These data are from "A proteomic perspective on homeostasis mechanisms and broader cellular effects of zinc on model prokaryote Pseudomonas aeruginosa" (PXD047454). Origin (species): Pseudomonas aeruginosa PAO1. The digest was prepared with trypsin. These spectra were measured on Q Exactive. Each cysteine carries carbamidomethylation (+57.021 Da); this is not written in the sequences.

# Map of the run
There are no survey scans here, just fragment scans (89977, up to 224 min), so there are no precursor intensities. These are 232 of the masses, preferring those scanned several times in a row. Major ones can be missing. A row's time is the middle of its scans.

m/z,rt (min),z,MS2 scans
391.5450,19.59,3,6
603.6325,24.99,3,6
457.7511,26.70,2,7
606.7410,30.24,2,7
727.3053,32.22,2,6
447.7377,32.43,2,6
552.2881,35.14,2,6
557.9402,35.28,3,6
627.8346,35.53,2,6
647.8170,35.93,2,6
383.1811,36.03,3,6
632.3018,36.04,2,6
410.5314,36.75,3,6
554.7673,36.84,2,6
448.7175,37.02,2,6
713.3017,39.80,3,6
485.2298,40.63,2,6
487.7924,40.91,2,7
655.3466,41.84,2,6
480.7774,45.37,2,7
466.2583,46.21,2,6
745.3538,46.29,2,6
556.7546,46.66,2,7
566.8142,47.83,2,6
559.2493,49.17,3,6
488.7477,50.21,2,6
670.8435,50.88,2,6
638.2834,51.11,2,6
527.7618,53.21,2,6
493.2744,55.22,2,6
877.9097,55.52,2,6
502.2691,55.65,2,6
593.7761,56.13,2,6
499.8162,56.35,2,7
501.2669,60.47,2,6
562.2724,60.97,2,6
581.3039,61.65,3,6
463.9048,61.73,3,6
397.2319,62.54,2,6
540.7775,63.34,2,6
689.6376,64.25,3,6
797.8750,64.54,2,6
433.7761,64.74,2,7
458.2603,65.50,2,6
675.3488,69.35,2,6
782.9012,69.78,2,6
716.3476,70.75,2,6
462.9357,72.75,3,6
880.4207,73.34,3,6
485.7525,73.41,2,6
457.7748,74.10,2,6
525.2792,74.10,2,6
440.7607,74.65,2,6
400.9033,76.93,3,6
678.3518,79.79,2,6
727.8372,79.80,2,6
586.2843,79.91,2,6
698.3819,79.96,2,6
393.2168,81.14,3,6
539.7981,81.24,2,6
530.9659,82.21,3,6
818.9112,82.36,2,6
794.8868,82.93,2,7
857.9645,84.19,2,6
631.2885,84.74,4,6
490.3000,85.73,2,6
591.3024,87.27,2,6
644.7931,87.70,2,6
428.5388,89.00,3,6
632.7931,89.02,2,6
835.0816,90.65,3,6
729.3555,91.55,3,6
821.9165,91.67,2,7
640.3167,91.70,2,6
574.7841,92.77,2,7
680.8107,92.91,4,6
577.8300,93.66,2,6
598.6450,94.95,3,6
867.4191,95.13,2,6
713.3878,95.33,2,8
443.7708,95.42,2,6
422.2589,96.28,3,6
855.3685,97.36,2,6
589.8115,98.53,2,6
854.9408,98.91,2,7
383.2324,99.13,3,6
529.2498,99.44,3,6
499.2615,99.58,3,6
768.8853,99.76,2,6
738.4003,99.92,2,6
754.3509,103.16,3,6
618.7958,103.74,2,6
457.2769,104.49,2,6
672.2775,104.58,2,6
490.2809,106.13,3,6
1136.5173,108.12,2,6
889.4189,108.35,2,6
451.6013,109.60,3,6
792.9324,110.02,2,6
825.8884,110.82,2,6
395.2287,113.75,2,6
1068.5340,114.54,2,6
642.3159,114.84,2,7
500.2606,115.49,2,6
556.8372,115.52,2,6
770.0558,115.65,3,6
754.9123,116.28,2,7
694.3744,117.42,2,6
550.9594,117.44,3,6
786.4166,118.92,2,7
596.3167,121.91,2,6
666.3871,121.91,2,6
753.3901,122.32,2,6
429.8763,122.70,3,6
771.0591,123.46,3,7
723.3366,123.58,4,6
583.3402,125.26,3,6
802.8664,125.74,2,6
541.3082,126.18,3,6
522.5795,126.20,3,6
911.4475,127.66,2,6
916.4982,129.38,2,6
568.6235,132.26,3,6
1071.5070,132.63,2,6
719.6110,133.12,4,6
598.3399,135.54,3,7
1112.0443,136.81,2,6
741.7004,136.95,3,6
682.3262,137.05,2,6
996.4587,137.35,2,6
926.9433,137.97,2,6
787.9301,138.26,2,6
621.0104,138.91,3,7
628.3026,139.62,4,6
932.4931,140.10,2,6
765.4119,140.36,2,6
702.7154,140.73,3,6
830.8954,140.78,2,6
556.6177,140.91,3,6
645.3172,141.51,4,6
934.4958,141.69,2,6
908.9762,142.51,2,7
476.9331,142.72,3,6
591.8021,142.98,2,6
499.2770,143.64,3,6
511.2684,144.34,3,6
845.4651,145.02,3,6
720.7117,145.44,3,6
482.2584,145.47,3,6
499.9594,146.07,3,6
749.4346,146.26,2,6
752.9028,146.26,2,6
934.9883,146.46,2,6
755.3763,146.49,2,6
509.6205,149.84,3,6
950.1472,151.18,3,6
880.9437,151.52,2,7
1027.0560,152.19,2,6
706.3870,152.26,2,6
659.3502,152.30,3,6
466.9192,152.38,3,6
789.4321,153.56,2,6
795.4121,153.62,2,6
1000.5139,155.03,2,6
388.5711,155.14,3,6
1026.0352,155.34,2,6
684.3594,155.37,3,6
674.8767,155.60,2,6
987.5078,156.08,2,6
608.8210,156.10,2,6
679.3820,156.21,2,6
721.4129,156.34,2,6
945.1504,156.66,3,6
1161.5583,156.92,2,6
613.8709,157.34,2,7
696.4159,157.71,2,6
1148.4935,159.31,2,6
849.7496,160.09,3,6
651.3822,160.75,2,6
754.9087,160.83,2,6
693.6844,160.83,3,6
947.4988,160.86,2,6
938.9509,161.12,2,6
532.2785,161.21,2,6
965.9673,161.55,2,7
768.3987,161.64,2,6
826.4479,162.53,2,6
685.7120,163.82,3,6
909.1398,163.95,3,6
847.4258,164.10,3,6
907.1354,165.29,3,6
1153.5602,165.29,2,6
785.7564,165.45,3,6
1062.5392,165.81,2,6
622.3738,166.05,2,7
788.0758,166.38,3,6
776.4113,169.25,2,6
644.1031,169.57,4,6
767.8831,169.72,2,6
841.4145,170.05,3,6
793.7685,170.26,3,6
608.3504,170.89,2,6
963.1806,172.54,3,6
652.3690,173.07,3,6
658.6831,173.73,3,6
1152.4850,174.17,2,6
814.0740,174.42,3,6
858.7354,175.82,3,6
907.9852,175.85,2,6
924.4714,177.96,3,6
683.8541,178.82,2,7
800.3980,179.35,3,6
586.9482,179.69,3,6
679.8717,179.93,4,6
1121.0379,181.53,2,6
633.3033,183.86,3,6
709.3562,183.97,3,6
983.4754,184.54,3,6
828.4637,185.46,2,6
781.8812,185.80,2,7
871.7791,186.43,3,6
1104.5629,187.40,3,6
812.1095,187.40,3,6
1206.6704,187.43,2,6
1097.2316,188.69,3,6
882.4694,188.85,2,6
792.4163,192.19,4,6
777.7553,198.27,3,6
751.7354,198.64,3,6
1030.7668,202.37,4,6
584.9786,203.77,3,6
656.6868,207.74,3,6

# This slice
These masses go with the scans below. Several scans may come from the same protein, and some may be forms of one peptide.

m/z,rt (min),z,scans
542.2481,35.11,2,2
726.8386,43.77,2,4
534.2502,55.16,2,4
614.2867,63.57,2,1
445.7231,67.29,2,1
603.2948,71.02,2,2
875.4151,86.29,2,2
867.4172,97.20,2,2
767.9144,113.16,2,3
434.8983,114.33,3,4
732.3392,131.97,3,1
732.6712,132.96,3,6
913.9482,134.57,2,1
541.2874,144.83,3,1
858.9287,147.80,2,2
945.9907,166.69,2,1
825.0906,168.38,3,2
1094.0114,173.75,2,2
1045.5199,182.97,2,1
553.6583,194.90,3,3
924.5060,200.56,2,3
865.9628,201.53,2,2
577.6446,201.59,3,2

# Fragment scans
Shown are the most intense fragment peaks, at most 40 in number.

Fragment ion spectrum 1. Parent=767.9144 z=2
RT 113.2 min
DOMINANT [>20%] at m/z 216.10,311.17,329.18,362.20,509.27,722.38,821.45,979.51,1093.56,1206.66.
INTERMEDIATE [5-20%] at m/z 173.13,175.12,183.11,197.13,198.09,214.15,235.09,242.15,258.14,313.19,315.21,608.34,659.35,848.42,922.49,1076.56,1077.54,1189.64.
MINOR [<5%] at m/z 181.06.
Explained peaks:
- 362.20: y3
- 509.27: y4
- 608.34: y5
- 722.38: y6
- 821.45: y7
- 922.49: y8
- 979.51: y9
- 1093.56: y10
- 329.18: b3
- 258.14: y2-17
- 659.35: y12-17^2+
- 183.11: b2-18
- 311.17: b3-18
- 173.13: a2
- 198.09: int(SQ-18)
- 214.15: int(QL-28)
- 216.10: int(SQ)
- 242.15: int(QL)
Interpretation: ISQLNGTVNVFSQK (0.99)

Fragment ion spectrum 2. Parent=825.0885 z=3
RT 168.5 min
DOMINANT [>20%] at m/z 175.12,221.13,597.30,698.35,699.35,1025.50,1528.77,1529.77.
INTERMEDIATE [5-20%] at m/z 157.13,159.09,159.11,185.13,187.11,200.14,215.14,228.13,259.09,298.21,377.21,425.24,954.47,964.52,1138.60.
Explained peaks:
- 175.12: y1
- 377.21: y3
- 597.30: y5
- 698.35: y6
- 954.47: y8
- 1025.50: y9
- 1138.60: y10
- 185.13: b2
- 157.13: a2
- 159.09: Imm-W
Interpretation: ALAHGQWVTLEELAQQTGYTTR (0.90)

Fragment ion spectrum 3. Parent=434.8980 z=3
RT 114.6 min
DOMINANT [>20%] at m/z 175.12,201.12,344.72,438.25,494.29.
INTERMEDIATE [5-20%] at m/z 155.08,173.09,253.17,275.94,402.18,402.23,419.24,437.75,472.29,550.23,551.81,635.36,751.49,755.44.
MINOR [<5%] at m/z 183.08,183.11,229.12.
Explained peaks:
- 175.12: y1
- 419.24: y3
- 344.72: y5^2+
- 402.23: y6^2+
- 437.75: y7^2+
- 494.29: y8^2+
- 551.81: y9^2+
- 183.08: b2-18
- 173.09: a2
- 201.12: int(DL-28)
- 229.12: int(DL)
Interpretation: EADLADIRPFR (0.99)

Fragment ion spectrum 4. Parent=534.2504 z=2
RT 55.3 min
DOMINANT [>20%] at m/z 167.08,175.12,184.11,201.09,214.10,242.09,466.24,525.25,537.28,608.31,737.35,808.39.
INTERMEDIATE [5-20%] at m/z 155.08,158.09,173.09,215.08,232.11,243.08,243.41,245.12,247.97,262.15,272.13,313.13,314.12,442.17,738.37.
Explained peaks:
- 175.12: y1
- 262.15: y2
- 466.24: y4
- 537.28: y5
- 608.31: y6
- 737.35: y7
- 808.39: y8
- 158.09: y1-17
- 245.12: y2-17
- 242.09: b2-18
- 243.08: b2-17
- 313.13: b3-18
- 314.12: b3-17
- 442.17: b4-18
- 232.11: a2
- 525.25: prec-18^2+
- 173.09: int(AE-28)
- 201.09: int(AE)
- 272.13: int(AEA)
Interpretation: QMAEAAGFSR (0.99)

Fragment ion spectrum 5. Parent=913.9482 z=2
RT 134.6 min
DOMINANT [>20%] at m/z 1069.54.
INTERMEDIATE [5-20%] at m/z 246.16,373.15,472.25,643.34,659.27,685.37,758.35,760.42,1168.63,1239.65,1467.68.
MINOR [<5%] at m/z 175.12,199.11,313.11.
Explained peaks:
- 175.12: y1
- 472.25: y4
- 685.37: y7
- 1069.54: y10
- 1168.63: y11
- 1239.65: y12
- 373.15: b3
- 659.27: b6
- 758.35: b7
- 199.11: int(PT)
Interpretation: AWDSQAVPTWGGVPAER (0.90)

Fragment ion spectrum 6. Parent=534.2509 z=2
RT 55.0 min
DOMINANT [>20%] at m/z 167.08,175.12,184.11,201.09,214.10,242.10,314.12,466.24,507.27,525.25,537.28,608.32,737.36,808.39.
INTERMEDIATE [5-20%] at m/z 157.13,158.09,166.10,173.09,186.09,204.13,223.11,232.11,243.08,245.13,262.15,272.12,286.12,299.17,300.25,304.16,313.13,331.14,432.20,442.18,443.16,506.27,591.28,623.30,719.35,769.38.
The same precursor as scan 4 and at about the same time. Recurring here: scan 4's y1, y2, y4, y5, y6, y7 and y8.
Explained peaks:
- 175.12: y1
- 262.15: y2
- 466.24: y4
- 537.28: y5
- 608.32: y6
- 737.36: y7
- 808.39: y8
- 331.14: b3
- 158.09: y1-17
- 245.13: y2-17
- 591.28: y6-17
- 719.35: y7-18
- 242.10: b2-18
- 243.08: b2-17
- 313.13: b3-18
- 314.12: b3-17
- 442.18: b4-18
- 443.16: b4-17
- 232.11: a2
- 525.25: prec-18^2+
- 173.09: int(AE-28)
- 201.09: int(AE)
- 272.12: int(AEA)
Interpretation: QMAEAAGFSR (0.99)

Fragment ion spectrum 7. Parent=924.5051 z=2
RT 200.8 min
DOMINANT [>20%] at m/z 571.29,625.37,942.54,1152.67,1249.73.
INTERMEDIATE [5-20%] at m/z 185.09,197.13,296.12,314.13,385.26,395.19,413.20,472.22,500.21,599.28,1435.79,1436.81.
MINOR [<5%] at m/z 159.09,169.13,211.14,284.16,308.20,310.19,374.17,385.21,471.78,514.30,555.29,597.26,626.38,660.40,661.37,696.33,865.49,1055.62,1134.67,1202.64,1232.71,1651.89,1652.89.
Explained peaks:
- 385.26: y3
- 514.30: y4
- 661.37: y5
- 942.54: y8
- 471.78: y8^2+
- 1055.62: y9
- 1152.67: y10
- 1249.73: y11
- 625.37: y11^2+
- 1435.79: y12
- 1651.89: y14
- 197.13: b2
- 284.16: b3
- 413.20: b4
- 599.28: b5
- 696.33: b6
- 1134.67: y10-18
- 1232.71: y11-17
- 395.19: b4-18
- 169.13: a2
- 385.21: a4
- 571.29: a5
- 185.09: int(PS)
- 211.14: int(PL)
- 296.12: int(PSE-18)
- 308.20: int(PPL)
- 314.13: int(PSE)
- 500.21: int(PSEW)
- 597.26: int(PSEWP)
- 159.09: Imm-W
Interpretation: VPSEWPPLPALFELRP (0.99)

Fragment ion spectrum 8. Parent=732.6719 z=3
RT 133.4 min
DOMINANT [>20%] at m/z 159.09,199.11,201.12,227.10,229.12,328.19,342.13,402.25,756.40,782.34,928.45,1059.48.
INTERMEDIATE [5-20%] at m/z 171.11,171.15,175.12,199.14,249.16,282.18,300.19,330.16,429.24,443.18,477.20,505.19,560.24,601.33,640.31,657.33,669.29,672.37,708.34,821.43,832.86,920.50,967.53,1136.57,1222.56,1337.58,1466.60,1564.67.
Explained peaks:
- 175.12: y1
- 601.33: y5
- 672.37: y6
Interpretation: AFPEAQVYGCDFHAPSIER as its M+2 isotope (0.60)

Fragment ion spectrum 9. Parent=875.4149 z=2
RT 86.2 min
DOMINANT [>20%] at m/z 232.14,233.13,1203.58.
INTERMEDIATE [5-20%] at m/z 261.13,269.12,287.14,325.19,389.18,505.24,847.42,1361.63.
Explained peaks:
- 232.14: y2
- 505.24: y5
- 847.42: y9
- 1203.58: y13
- 1361.63: y15
- 261.13: b2
- 389.18: b3
- 325.19: b3-64
- 233.13: a2
- 269.12: int(QGT-18)
- 287.14: int(QGT)
Interpretation: M[Oxidation]LQGTPGMAGATITGDGR (0.90)

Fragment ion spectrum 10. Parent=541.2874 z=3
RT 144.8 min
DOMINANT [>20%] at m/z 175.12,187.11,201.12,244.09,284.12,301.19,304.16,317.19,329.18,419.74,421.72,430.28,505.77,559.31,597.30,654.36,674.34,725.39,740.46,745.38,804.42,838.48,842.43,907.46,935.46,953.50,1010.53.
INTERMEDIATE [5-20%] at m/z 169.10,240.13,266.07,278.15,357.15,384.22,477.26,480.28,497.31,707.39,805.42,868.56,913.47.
Explained peaks: none
Interpretation: unidentified

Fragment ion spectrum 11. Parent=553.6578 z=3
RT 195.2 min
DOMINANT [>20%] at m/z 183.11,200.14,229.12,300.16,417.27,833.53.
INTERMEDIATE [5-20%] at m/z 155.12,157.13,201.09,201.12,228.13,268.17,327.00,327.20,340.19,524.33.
Explained peaks:
- 524.33: y4
- 833.53: y7
- 417.27: y7^2+
- 228.13: b2
- 327.20: b3
- 200.14: a2
- 201.09: int(EA)
- 201.12: int(VE-28)
- 229.12: int(VE)
- 300.16: int(VEA)
Interpretation: NLVEALADPLVHLVR (0.90)

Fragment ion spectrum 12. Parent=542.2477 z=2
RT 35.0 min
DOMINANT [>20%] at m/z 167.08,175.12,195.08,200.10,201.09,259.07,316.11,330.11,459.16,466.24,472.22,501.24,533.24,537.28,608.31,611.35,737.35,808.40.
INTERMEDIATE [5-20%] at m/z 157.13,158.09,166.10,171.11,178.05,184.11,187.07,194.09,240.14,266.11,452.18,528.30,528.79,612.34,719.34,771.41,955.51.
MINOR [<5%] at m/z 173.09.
Relative to scan 6, the neutral mass is about 15.99 Da heavier. Recurring here: scan 6's y1, y4, y5, y6, y7 and y8.
Explained peaks:
- 175.12: y1
- 466.24: y4
- 537.28: y5
- 608.31: y6
- 737.35: y7
- 808.40: y8
- 158.09: y1-17
- 719.34: y7-18
- 259.07: b2-17
- 330.11: b3-17
- 459.16: b4-17
- 533.24: prec-18^2+
- 173.09: int(AE-28)
- 200.10: int(AAG)
- 201.09: int(AE)
Interpretation: QM[Oxidation]AEAAGFSR (0.99)

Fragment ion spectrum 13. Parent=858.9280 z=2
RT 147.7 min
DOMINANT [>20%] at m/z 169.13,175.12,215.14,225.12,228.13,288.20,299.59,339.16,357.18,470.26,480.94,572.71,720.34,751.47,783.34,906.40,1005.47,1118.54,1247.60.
Explained peaks:
- 720.34: y6
- 906.40: y8
- 1005.47: y9
- 1118.54: y10
- 1247.60: y11
- 357.18: b3
- 470.26: b4
- 225.12: b2-18
- 339.16: b3-18
- 215.14: a2
- 228.13: int(IN)
Interpretation: EINLELVGEETDLDK (0.90)

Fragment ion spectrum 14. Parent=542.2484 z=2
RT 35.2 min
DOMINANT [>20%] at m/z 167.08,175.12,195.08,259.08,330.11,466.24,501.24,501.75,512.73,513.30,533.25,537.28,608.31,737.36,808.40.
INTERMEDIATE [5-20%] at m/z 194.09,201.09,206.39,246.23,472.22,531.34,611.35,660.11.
The same precursor as scan 12 and at about the same time. Recurring here: scan 12's y1, y4, y5, y6, y7 and y8.
Explained peaks:
- 175.12: y1
- 466.24: y4
- 537.28: y5
- 608.31: y6
- 737.36: y7
- 808.40: y8
- 259.08: b2-17
- 330.11: b3-17
- 533.25: prec-18^2+
- 201.09: int(AE)
Interpretation: QM[Oxidation]AEAAGFSR (0.99)

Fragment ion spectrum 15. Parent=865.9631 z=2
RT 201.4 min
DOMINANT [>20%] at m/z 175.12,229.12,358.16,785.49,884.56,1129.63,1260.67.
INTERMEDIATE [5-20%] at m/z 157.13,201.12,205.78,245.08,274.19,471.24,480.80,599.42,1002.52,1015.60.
Explained peaks:
- 175.12: y1
- 274.19: y2
- 599.42: y5
- 785.49: y7
- 884.56: y8
- 1015.60: y9
- 1129.63: y10
- 1260.67: y11
- 229.12: b2
- 358.16: b3
- 471.24: b4
- 201.12: a2
- 245.08: int(DE)
Interpretation: LDEIMNMVGELVLVR (0.99)

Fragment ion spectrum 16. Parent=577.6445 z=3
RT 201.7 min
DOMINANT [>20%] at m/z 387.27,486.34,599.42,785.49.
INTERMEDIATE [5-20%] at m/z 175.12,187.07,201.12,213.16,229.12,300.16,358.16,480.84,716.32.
The same neutral mass as scan 15, in a different charge state and at about the same time. The peaks in common include that scan's b2, b3, y1, y5 and y7.
Explained peaks:
- 175.12: y1
- 387.27: y3
- 486.34: y4
- 599.42: y5
- 785.49: y7
- 229.12: b2
- 358.16: b3
- 716.32: b6
- 201.12: a2
- 187.07: int(GE)
- 213.16: int(LV)
- 300.16: int(GEL)
Interpretation: LDEIMNMVGELVLVR (0.99)

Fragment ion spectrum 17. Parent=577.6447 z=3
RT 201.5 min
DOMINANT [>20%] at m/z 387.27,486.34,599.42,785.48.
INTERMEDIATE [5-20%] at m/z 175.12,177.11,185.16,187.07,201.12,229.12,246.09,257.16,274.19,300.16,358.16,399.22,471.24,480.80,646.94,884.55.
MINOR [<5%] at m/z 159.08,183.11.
Same precursor as scan 16 and at about the same time. Shared peaks include that scan's b2, b3, y1, y3, y4, y5 and y7.
Explained peaks:
- 175.12: y1
- 274.19: y2
- 387.27: y3
- 486.34: y4
- 599.42: y5
- 785.48: y7
- 884.55: y8
- 229.12: b2
- 358.16: b3
- 471.24: b4
- 257.16: y2-17
- 201.12: a2
- 159.08: int(GE-28)
- 187.07: int(GE)
- 246.09: int(MN)
- 300.16: int(GEL)
Interpretation: LDEIMNMVGELVLVR (0.99)

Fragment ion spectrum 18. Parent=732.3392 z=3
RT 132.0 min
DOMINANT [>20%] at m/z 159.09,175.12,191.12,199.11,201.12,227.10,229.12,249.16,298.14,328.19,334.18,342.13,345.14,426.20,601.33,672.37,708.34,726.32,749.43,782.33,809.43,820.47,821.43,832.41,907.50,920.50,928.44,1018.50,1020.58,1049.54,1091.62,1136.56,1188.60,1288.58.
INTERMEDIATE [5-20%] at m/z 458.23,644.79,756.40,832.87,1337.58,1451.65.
Explained peaks:
- 175.12: y1
- 601.33: y5
- 672.37: y6
- 809.43: y7
- 1288.58: y11
- 644.79: y11^2+
- 1451.65: y12
- 726.32: y12^2+
- 191.12: a2
Interpretation: AFPEAQVYGCDFHAPSIER as its M+1 isotope (0.90)

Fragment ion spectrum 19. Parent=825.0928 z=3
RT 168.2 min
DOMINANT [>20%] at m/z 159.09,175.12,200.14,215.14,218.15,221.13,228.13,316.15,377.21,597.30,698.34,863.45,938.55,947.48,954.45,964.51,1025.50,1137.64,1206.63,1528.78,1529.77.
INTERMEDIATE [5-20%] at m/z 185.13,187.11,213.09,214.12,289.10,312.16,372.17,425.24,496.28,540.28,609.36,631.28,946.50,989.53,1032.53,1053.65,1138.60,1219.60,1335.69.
Same precursor as scan 2 and at about the same time. The peaks in common include that scan's b2, y1, y3, y5, y6, y8, y9 and y10.
Explained peaks:
- 175.12: y1
- 377.21: y3
- 540.28: y4
- 597.30: y5
- 698.34: y6
- 954.45: y8
- 1025.50: y9
- 1138.60: y10
- 185.13: b2
- 863.45: b8
- 964.51: b9
- 1206.63: b11
- 1335.69: b12
- 946.50: b9-18
- 947.48: b9-17
- 215.14: int(TL)
- 372.17: int(LEE)
- 159.09: Imm-W
Interpretation: ALAHGQWVTLEELAQQTGYTTR (0.90)

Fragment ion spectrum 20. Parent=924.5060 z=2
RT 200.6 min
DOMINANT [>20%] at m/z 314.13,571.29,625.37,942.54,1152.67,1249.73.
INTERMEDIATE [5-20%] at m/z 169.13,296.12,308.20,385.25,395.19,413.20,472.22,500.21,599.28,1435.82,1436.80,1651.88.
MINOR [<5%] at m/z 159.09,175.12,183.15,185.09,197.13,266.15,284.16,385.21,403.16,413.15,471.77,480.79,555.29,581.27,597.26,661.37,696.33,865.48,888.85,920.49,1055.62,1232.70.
Same precursor as scan 7 and at about the same time. The peaks in common include that scan's y5, y8, y8^2+, y9, y10, y11, y11^2+ and y14.
Explained peaks:
- 385.25: y3
- 661.37: y5
- 942.54: y8
- 471.77: y8^2+
- 1055.62: y9
- 1152.67: y10
- 1249.73: y11
- 625.37: y11^2+
- 1651.88: y14
- 197.13: b2
- 284.16: b3
- 413.20: b4
- 599.28: b5
- 696.33: b6
- 1232.70: y11-17
- 266.15: b3-18
- 395.19: b4-18
- 581.27: b5-18
- 169.13: a2
- 385.21: a4
- 571.29: a5
- 185.09: int(PS)
- 296.12: int(PSE-18)
- 308.20: int(PPL)
- 314.13: int(PSE)
- 403.16: int(SEW)
- 500.21: int(PSEW)
- 597.26: int(PSEWP)
- 159.09: Imm-W
Interpretation: VPSEWPPLPALFELRP (0.99)

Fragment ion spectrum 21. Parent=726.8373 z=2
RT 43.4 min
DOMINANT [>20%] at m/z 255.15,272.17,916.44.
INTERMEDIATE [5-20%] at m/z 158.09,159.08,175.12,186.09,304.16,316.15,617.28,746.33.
Explained peaks:
- 175.12: y1
- 304.16: y2
- 617.28: y5
- 746.33: y6
- 916.44: y8
- 186.09: b2
- 158.09: a2
Interpretation: NAVDHGIESPEER (0.99)

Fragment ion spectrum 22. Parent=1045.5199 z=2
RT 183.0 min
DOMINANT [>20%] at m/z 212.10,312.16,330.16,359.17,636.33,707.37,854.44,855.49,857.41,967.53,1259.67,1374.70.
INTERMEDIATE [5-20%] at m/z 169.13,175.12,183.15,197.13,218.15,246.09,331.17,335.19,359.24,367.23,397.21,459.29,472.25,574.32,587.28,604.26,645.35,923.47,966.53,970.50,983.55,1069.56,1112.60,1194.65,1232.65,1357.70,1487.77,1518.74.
Explained peaks:
- 335.19: y3
- 636.33: y6
- 707.37: y7
- 854.44: y8
- 967.53: y9
- 1194.65: y11
- 1357.70: y12
- 330.16: b3
- 197.13: b2-18
- 312.16: b3-18
Interpretation: LTDLECYNLIFAPGFSTK as its M+1 isotope (0.90)

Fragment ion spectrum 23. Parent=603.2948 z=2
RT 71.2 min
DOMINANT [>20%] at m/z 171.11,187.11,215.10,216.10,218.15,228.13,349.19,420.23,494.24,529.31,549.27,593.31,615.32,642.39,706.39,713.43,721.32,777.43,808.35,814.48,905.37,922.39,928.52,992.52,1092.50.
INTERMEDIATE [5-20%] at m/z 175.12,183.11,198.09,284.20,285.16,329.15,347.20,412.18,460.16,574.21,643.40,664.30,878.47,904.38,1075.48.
Explained peaks:
- 218.15: y2
- 349.19: y3
- 420.23: y4
- 549.27: y5
- 664.30: y6
- 721.32: y7
- 808.35: y8
- 922.39: y9
- 1092.50: y11
- 171.11: b2
- 284.20: b3
- 904.38: y9-18
- 905.37: y9-17
- 1075.48: y11-17
- 285.16: int(GLN)
Interpretation: LGLNSGDEAMAK (0.99)

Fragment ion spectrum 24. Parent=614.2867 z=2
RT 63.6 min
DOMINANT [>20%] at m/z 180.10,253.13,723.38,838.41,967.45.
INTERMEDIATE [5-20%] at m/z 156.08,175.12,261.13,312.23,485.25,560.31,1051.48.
Explained peaks:
- 175.12: y1
- 560.31: y5
- 723.38: y6
- 838.41: y7
- 967.45: y8
- 261.13: b2
Interpretation: IM[Oxidation]EDYGNTLR (0.99)

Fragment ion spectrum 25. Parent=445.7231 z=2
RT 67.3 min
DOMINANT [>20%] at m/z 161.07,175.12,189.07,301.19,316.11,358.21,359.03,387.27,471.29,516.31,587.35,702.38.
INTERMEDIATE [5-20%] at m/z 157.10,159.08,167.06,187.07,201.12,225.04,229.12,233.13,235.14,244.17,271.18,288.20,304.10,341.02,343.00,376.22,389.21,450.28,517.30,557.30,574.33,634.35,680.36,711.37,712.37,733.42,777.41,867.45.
Explained peaks:
- 175.12: y1
- 288.20: y2
- 387.27: y3
- 516.31: y4
- 587.35: y5
- 702.38: y6
- 189.07: b2
- 304.10: b3
- 271.18: y2-17
- 161.07: a2
- 159.08: int(DA-28)
- 187.07: int(DA)
- 201.12: int(EV-28)
- 229.12: int(EV)
- 316.11: int(DAE)
Interpretation: GMDAEVLR (0.99)

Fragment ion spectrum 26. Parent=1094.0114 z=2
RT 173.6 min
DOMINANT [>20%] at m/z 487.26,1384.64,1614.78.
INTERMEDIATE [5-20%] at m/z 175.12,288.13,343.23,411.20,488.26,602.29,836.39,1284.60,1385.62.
Explained peaks:
- 175.12: y1
- 487.26: y4
- 602.29: y5
- 836.39: y7
- 1384.64: y12
- 1614.78: y14
- 411.20: b3-18
- 288.13: a2
Interpretation: EWLGSMVTGNYLAYDPQSR (0.90)

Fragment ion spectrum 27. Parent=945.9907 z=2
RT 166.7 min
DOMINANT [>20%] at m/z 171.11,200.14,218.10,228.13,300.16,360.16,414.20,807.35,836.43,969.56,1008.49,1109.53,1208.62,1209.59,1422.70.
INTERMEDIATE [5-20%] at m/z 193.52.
Explained peaks:
- 836.43: y7
- 1008.49: y9
- 1109.53: y10
- 1208.62: y11
- 1422.70: y13
- 171.11: b2
- 200.14: int(NL-28)
- 228.13: int(NL)
- 414.20: int(ANLD)
Interpretation: AVANLDVVTGDLQMSVMK (0.90)

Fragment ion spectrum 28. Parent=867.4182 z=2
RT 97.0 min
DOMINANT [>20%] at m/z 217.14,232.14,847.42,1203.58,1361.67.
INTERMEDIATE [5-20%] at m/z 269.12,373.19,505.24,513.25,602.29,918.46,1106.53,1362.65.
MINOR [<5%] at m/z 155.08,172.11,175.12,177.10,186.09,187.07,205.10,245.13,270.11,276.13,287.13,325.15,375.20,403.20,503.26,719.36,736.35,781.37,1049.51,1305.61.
Relative to scan 9, the neutral mass is about 15.99 Da lighter. The peaks in common include that scan's y2, y5, y9 and y13. Shifted by that mass: scan 9's b2 to 245.13, b3 to 373.19.
Explained peaks:
- 175.12: y1
- 232.14: y2
- 505.24: y5
- 719.36: y7
- 847.42: y9
- 918.46: y10
- 1049.51: y11
- 1106.53: y12
- 1203.58: y13
- 602.29: y13^2+
- 245.13: b2
- 373.19: b3
- 736.35: y16-18^2+
- 513.25: b5-18
- 217.14: a2
- 155.08: int(PG)
- 186.09: int(QG)
- 269.12: int(QGT-18)
- 287.13: int(QGT)
Interpretation: MLQGTPGMAGATITGDGR (0.99)

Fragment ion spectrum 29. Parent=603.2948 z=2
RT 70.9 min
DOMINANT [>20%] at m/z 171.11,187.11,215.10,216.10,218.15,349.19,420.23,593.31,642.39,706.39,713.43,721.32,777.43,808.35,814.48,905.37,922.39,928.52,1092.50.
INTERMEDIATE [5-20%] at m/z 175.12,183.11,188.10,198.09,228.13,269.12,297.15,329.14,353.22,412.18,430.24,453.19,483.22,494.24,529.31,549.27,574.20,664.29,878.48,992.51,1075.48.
Same precursor as scan 23 and at about the same time. Recurring here: scan 23's y3, y4, y5, y6, y7, y8, y9 and y11.
Explained peaks:
- 218.15: y2
- 349.19: y3
- 420.23: y4
- 549.27: y5
- 664.29: y6
- 721.32: y7
- 808.35: y8
- 922.39: y9
- 1092.50: y11
- 171.11: b2
- 905.37: y9-17
- 453.19: y9-17^2+
- 1075.48: y11-17
Interpretation: LGLNSGDEAMAK (0.99)

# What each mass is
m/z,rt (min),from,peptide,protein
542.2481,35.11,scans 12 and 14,QM[Oxidation]AEAAGFSR,Uncharacterized protein (Q9HY94)
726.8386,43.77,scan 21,NAVDHGIESPEER,Chemotaxis protein CheA (G3XCT6)
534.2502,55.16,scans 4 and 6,QMAEAAGFSR,Uncharacterized protein (Q9HY94)
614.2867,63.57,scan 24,IM[Oxidation]EDYGNTLR,Uncharacterized protein (Q9HY94)
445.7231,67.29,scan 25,GMDAEVLR,Chemotaxis protein CheA (G3XCT6)
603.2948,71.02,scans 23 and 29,LGLNSGDEAMAK,Chemotaxis protein CheA (G3XCT6)
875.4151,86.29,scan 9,M[Oxidation]LQGTPGMAGATITGDGR,Chemotaxis protein CheA (G3XCT6)
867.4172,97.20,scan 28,MLQGTPGMAGATITGDGR,Chemotaxis protein CheA (G3XCT6)
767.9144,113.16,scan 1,ISQLNGTVNVFSQK,Chemotaxis protein CheA (G3XCT6)
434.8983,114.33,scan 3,EADLADIRPFR,Uncharacterized protein (Q9HUG3)
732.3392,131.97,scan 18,AFPEAQVYGCDFHAPSIER as its M+1 isotope,Uncharacterized protein (Q9HY94)
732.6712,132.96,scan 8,AFPEAQVYGCDFHAPSIER as its M+2 isotope (uncertain),"Uncharacterized protein (Q9HY94), if the peptide is right"
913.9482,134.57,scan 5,AWDSQAVPTWGGVPAER,Uncharacterized protein (Q9HUG3)
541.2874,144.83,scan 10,not assigned,-
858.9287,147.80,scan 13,EINLELVGEETDLDK,Chemotaxis protein CheA (G3XCT6)
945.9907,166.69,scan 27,AVANLDVVTGDLQMSVMK,Chemotaxis protein CheA (G3XCT6)
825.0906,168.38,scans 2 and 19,ALAHGQWVTLEELAQQTGYTTR,Uncharacterized protein (Q9HY94)
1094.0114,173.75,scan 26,EWLGSMVTGNYLAYDPQSR,Uncharacterized protein (Q9HY94)
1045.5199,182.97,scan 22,LTDLECYNLIFAPGFSTK as its M+1 isotope,Chemotaxis protein CheA (G3XCT6)
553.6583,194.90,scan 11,NLVEALADPLVHLVR,Chemotaxis protein CheA (G3XCT6)
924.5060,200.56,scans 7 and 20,VPSEWPPLPALFELRP,Uncharacterized protein (Q9HY94)
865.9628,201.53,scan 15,LDEIMNMVGELVLVR,Chemotaxis protein CheA (G3XCT6)
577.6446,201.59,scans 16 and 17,LDEIMNMVGELVLVR,Chemotaxis protein CheA (G3XCT6)

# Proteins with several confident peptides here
- Scans 1, 9, 11, 13, 15, 16, 17, 21, 22, 23, 25, 27, 28 and 29: 10 peptides of Chemotaxis protein CheA (PA1458, G3XCT6). These scans cover residues 377-391, 397-426, 453-495, 527-534, 551-568, 588-601 and 718-735 of its 753 residues.
- Scans 2, 4, 6, 7, 12, 14, 18, 19, 20, 24 and 26: 6 peptides of Uncharacterized protein (PA3515, Q9HY94). These scans cover residues 19-28, 43-64, 68-86, 197-215, 329-338 and 342-357 of its 357 residues. Scan 8 may belong here too.
- Scans 3 and 5: 2 peptides of Uncharacterized protein (PA5002, Q9HUG3). These scans cover residues 240-256 and 282-292 of its 472 residues.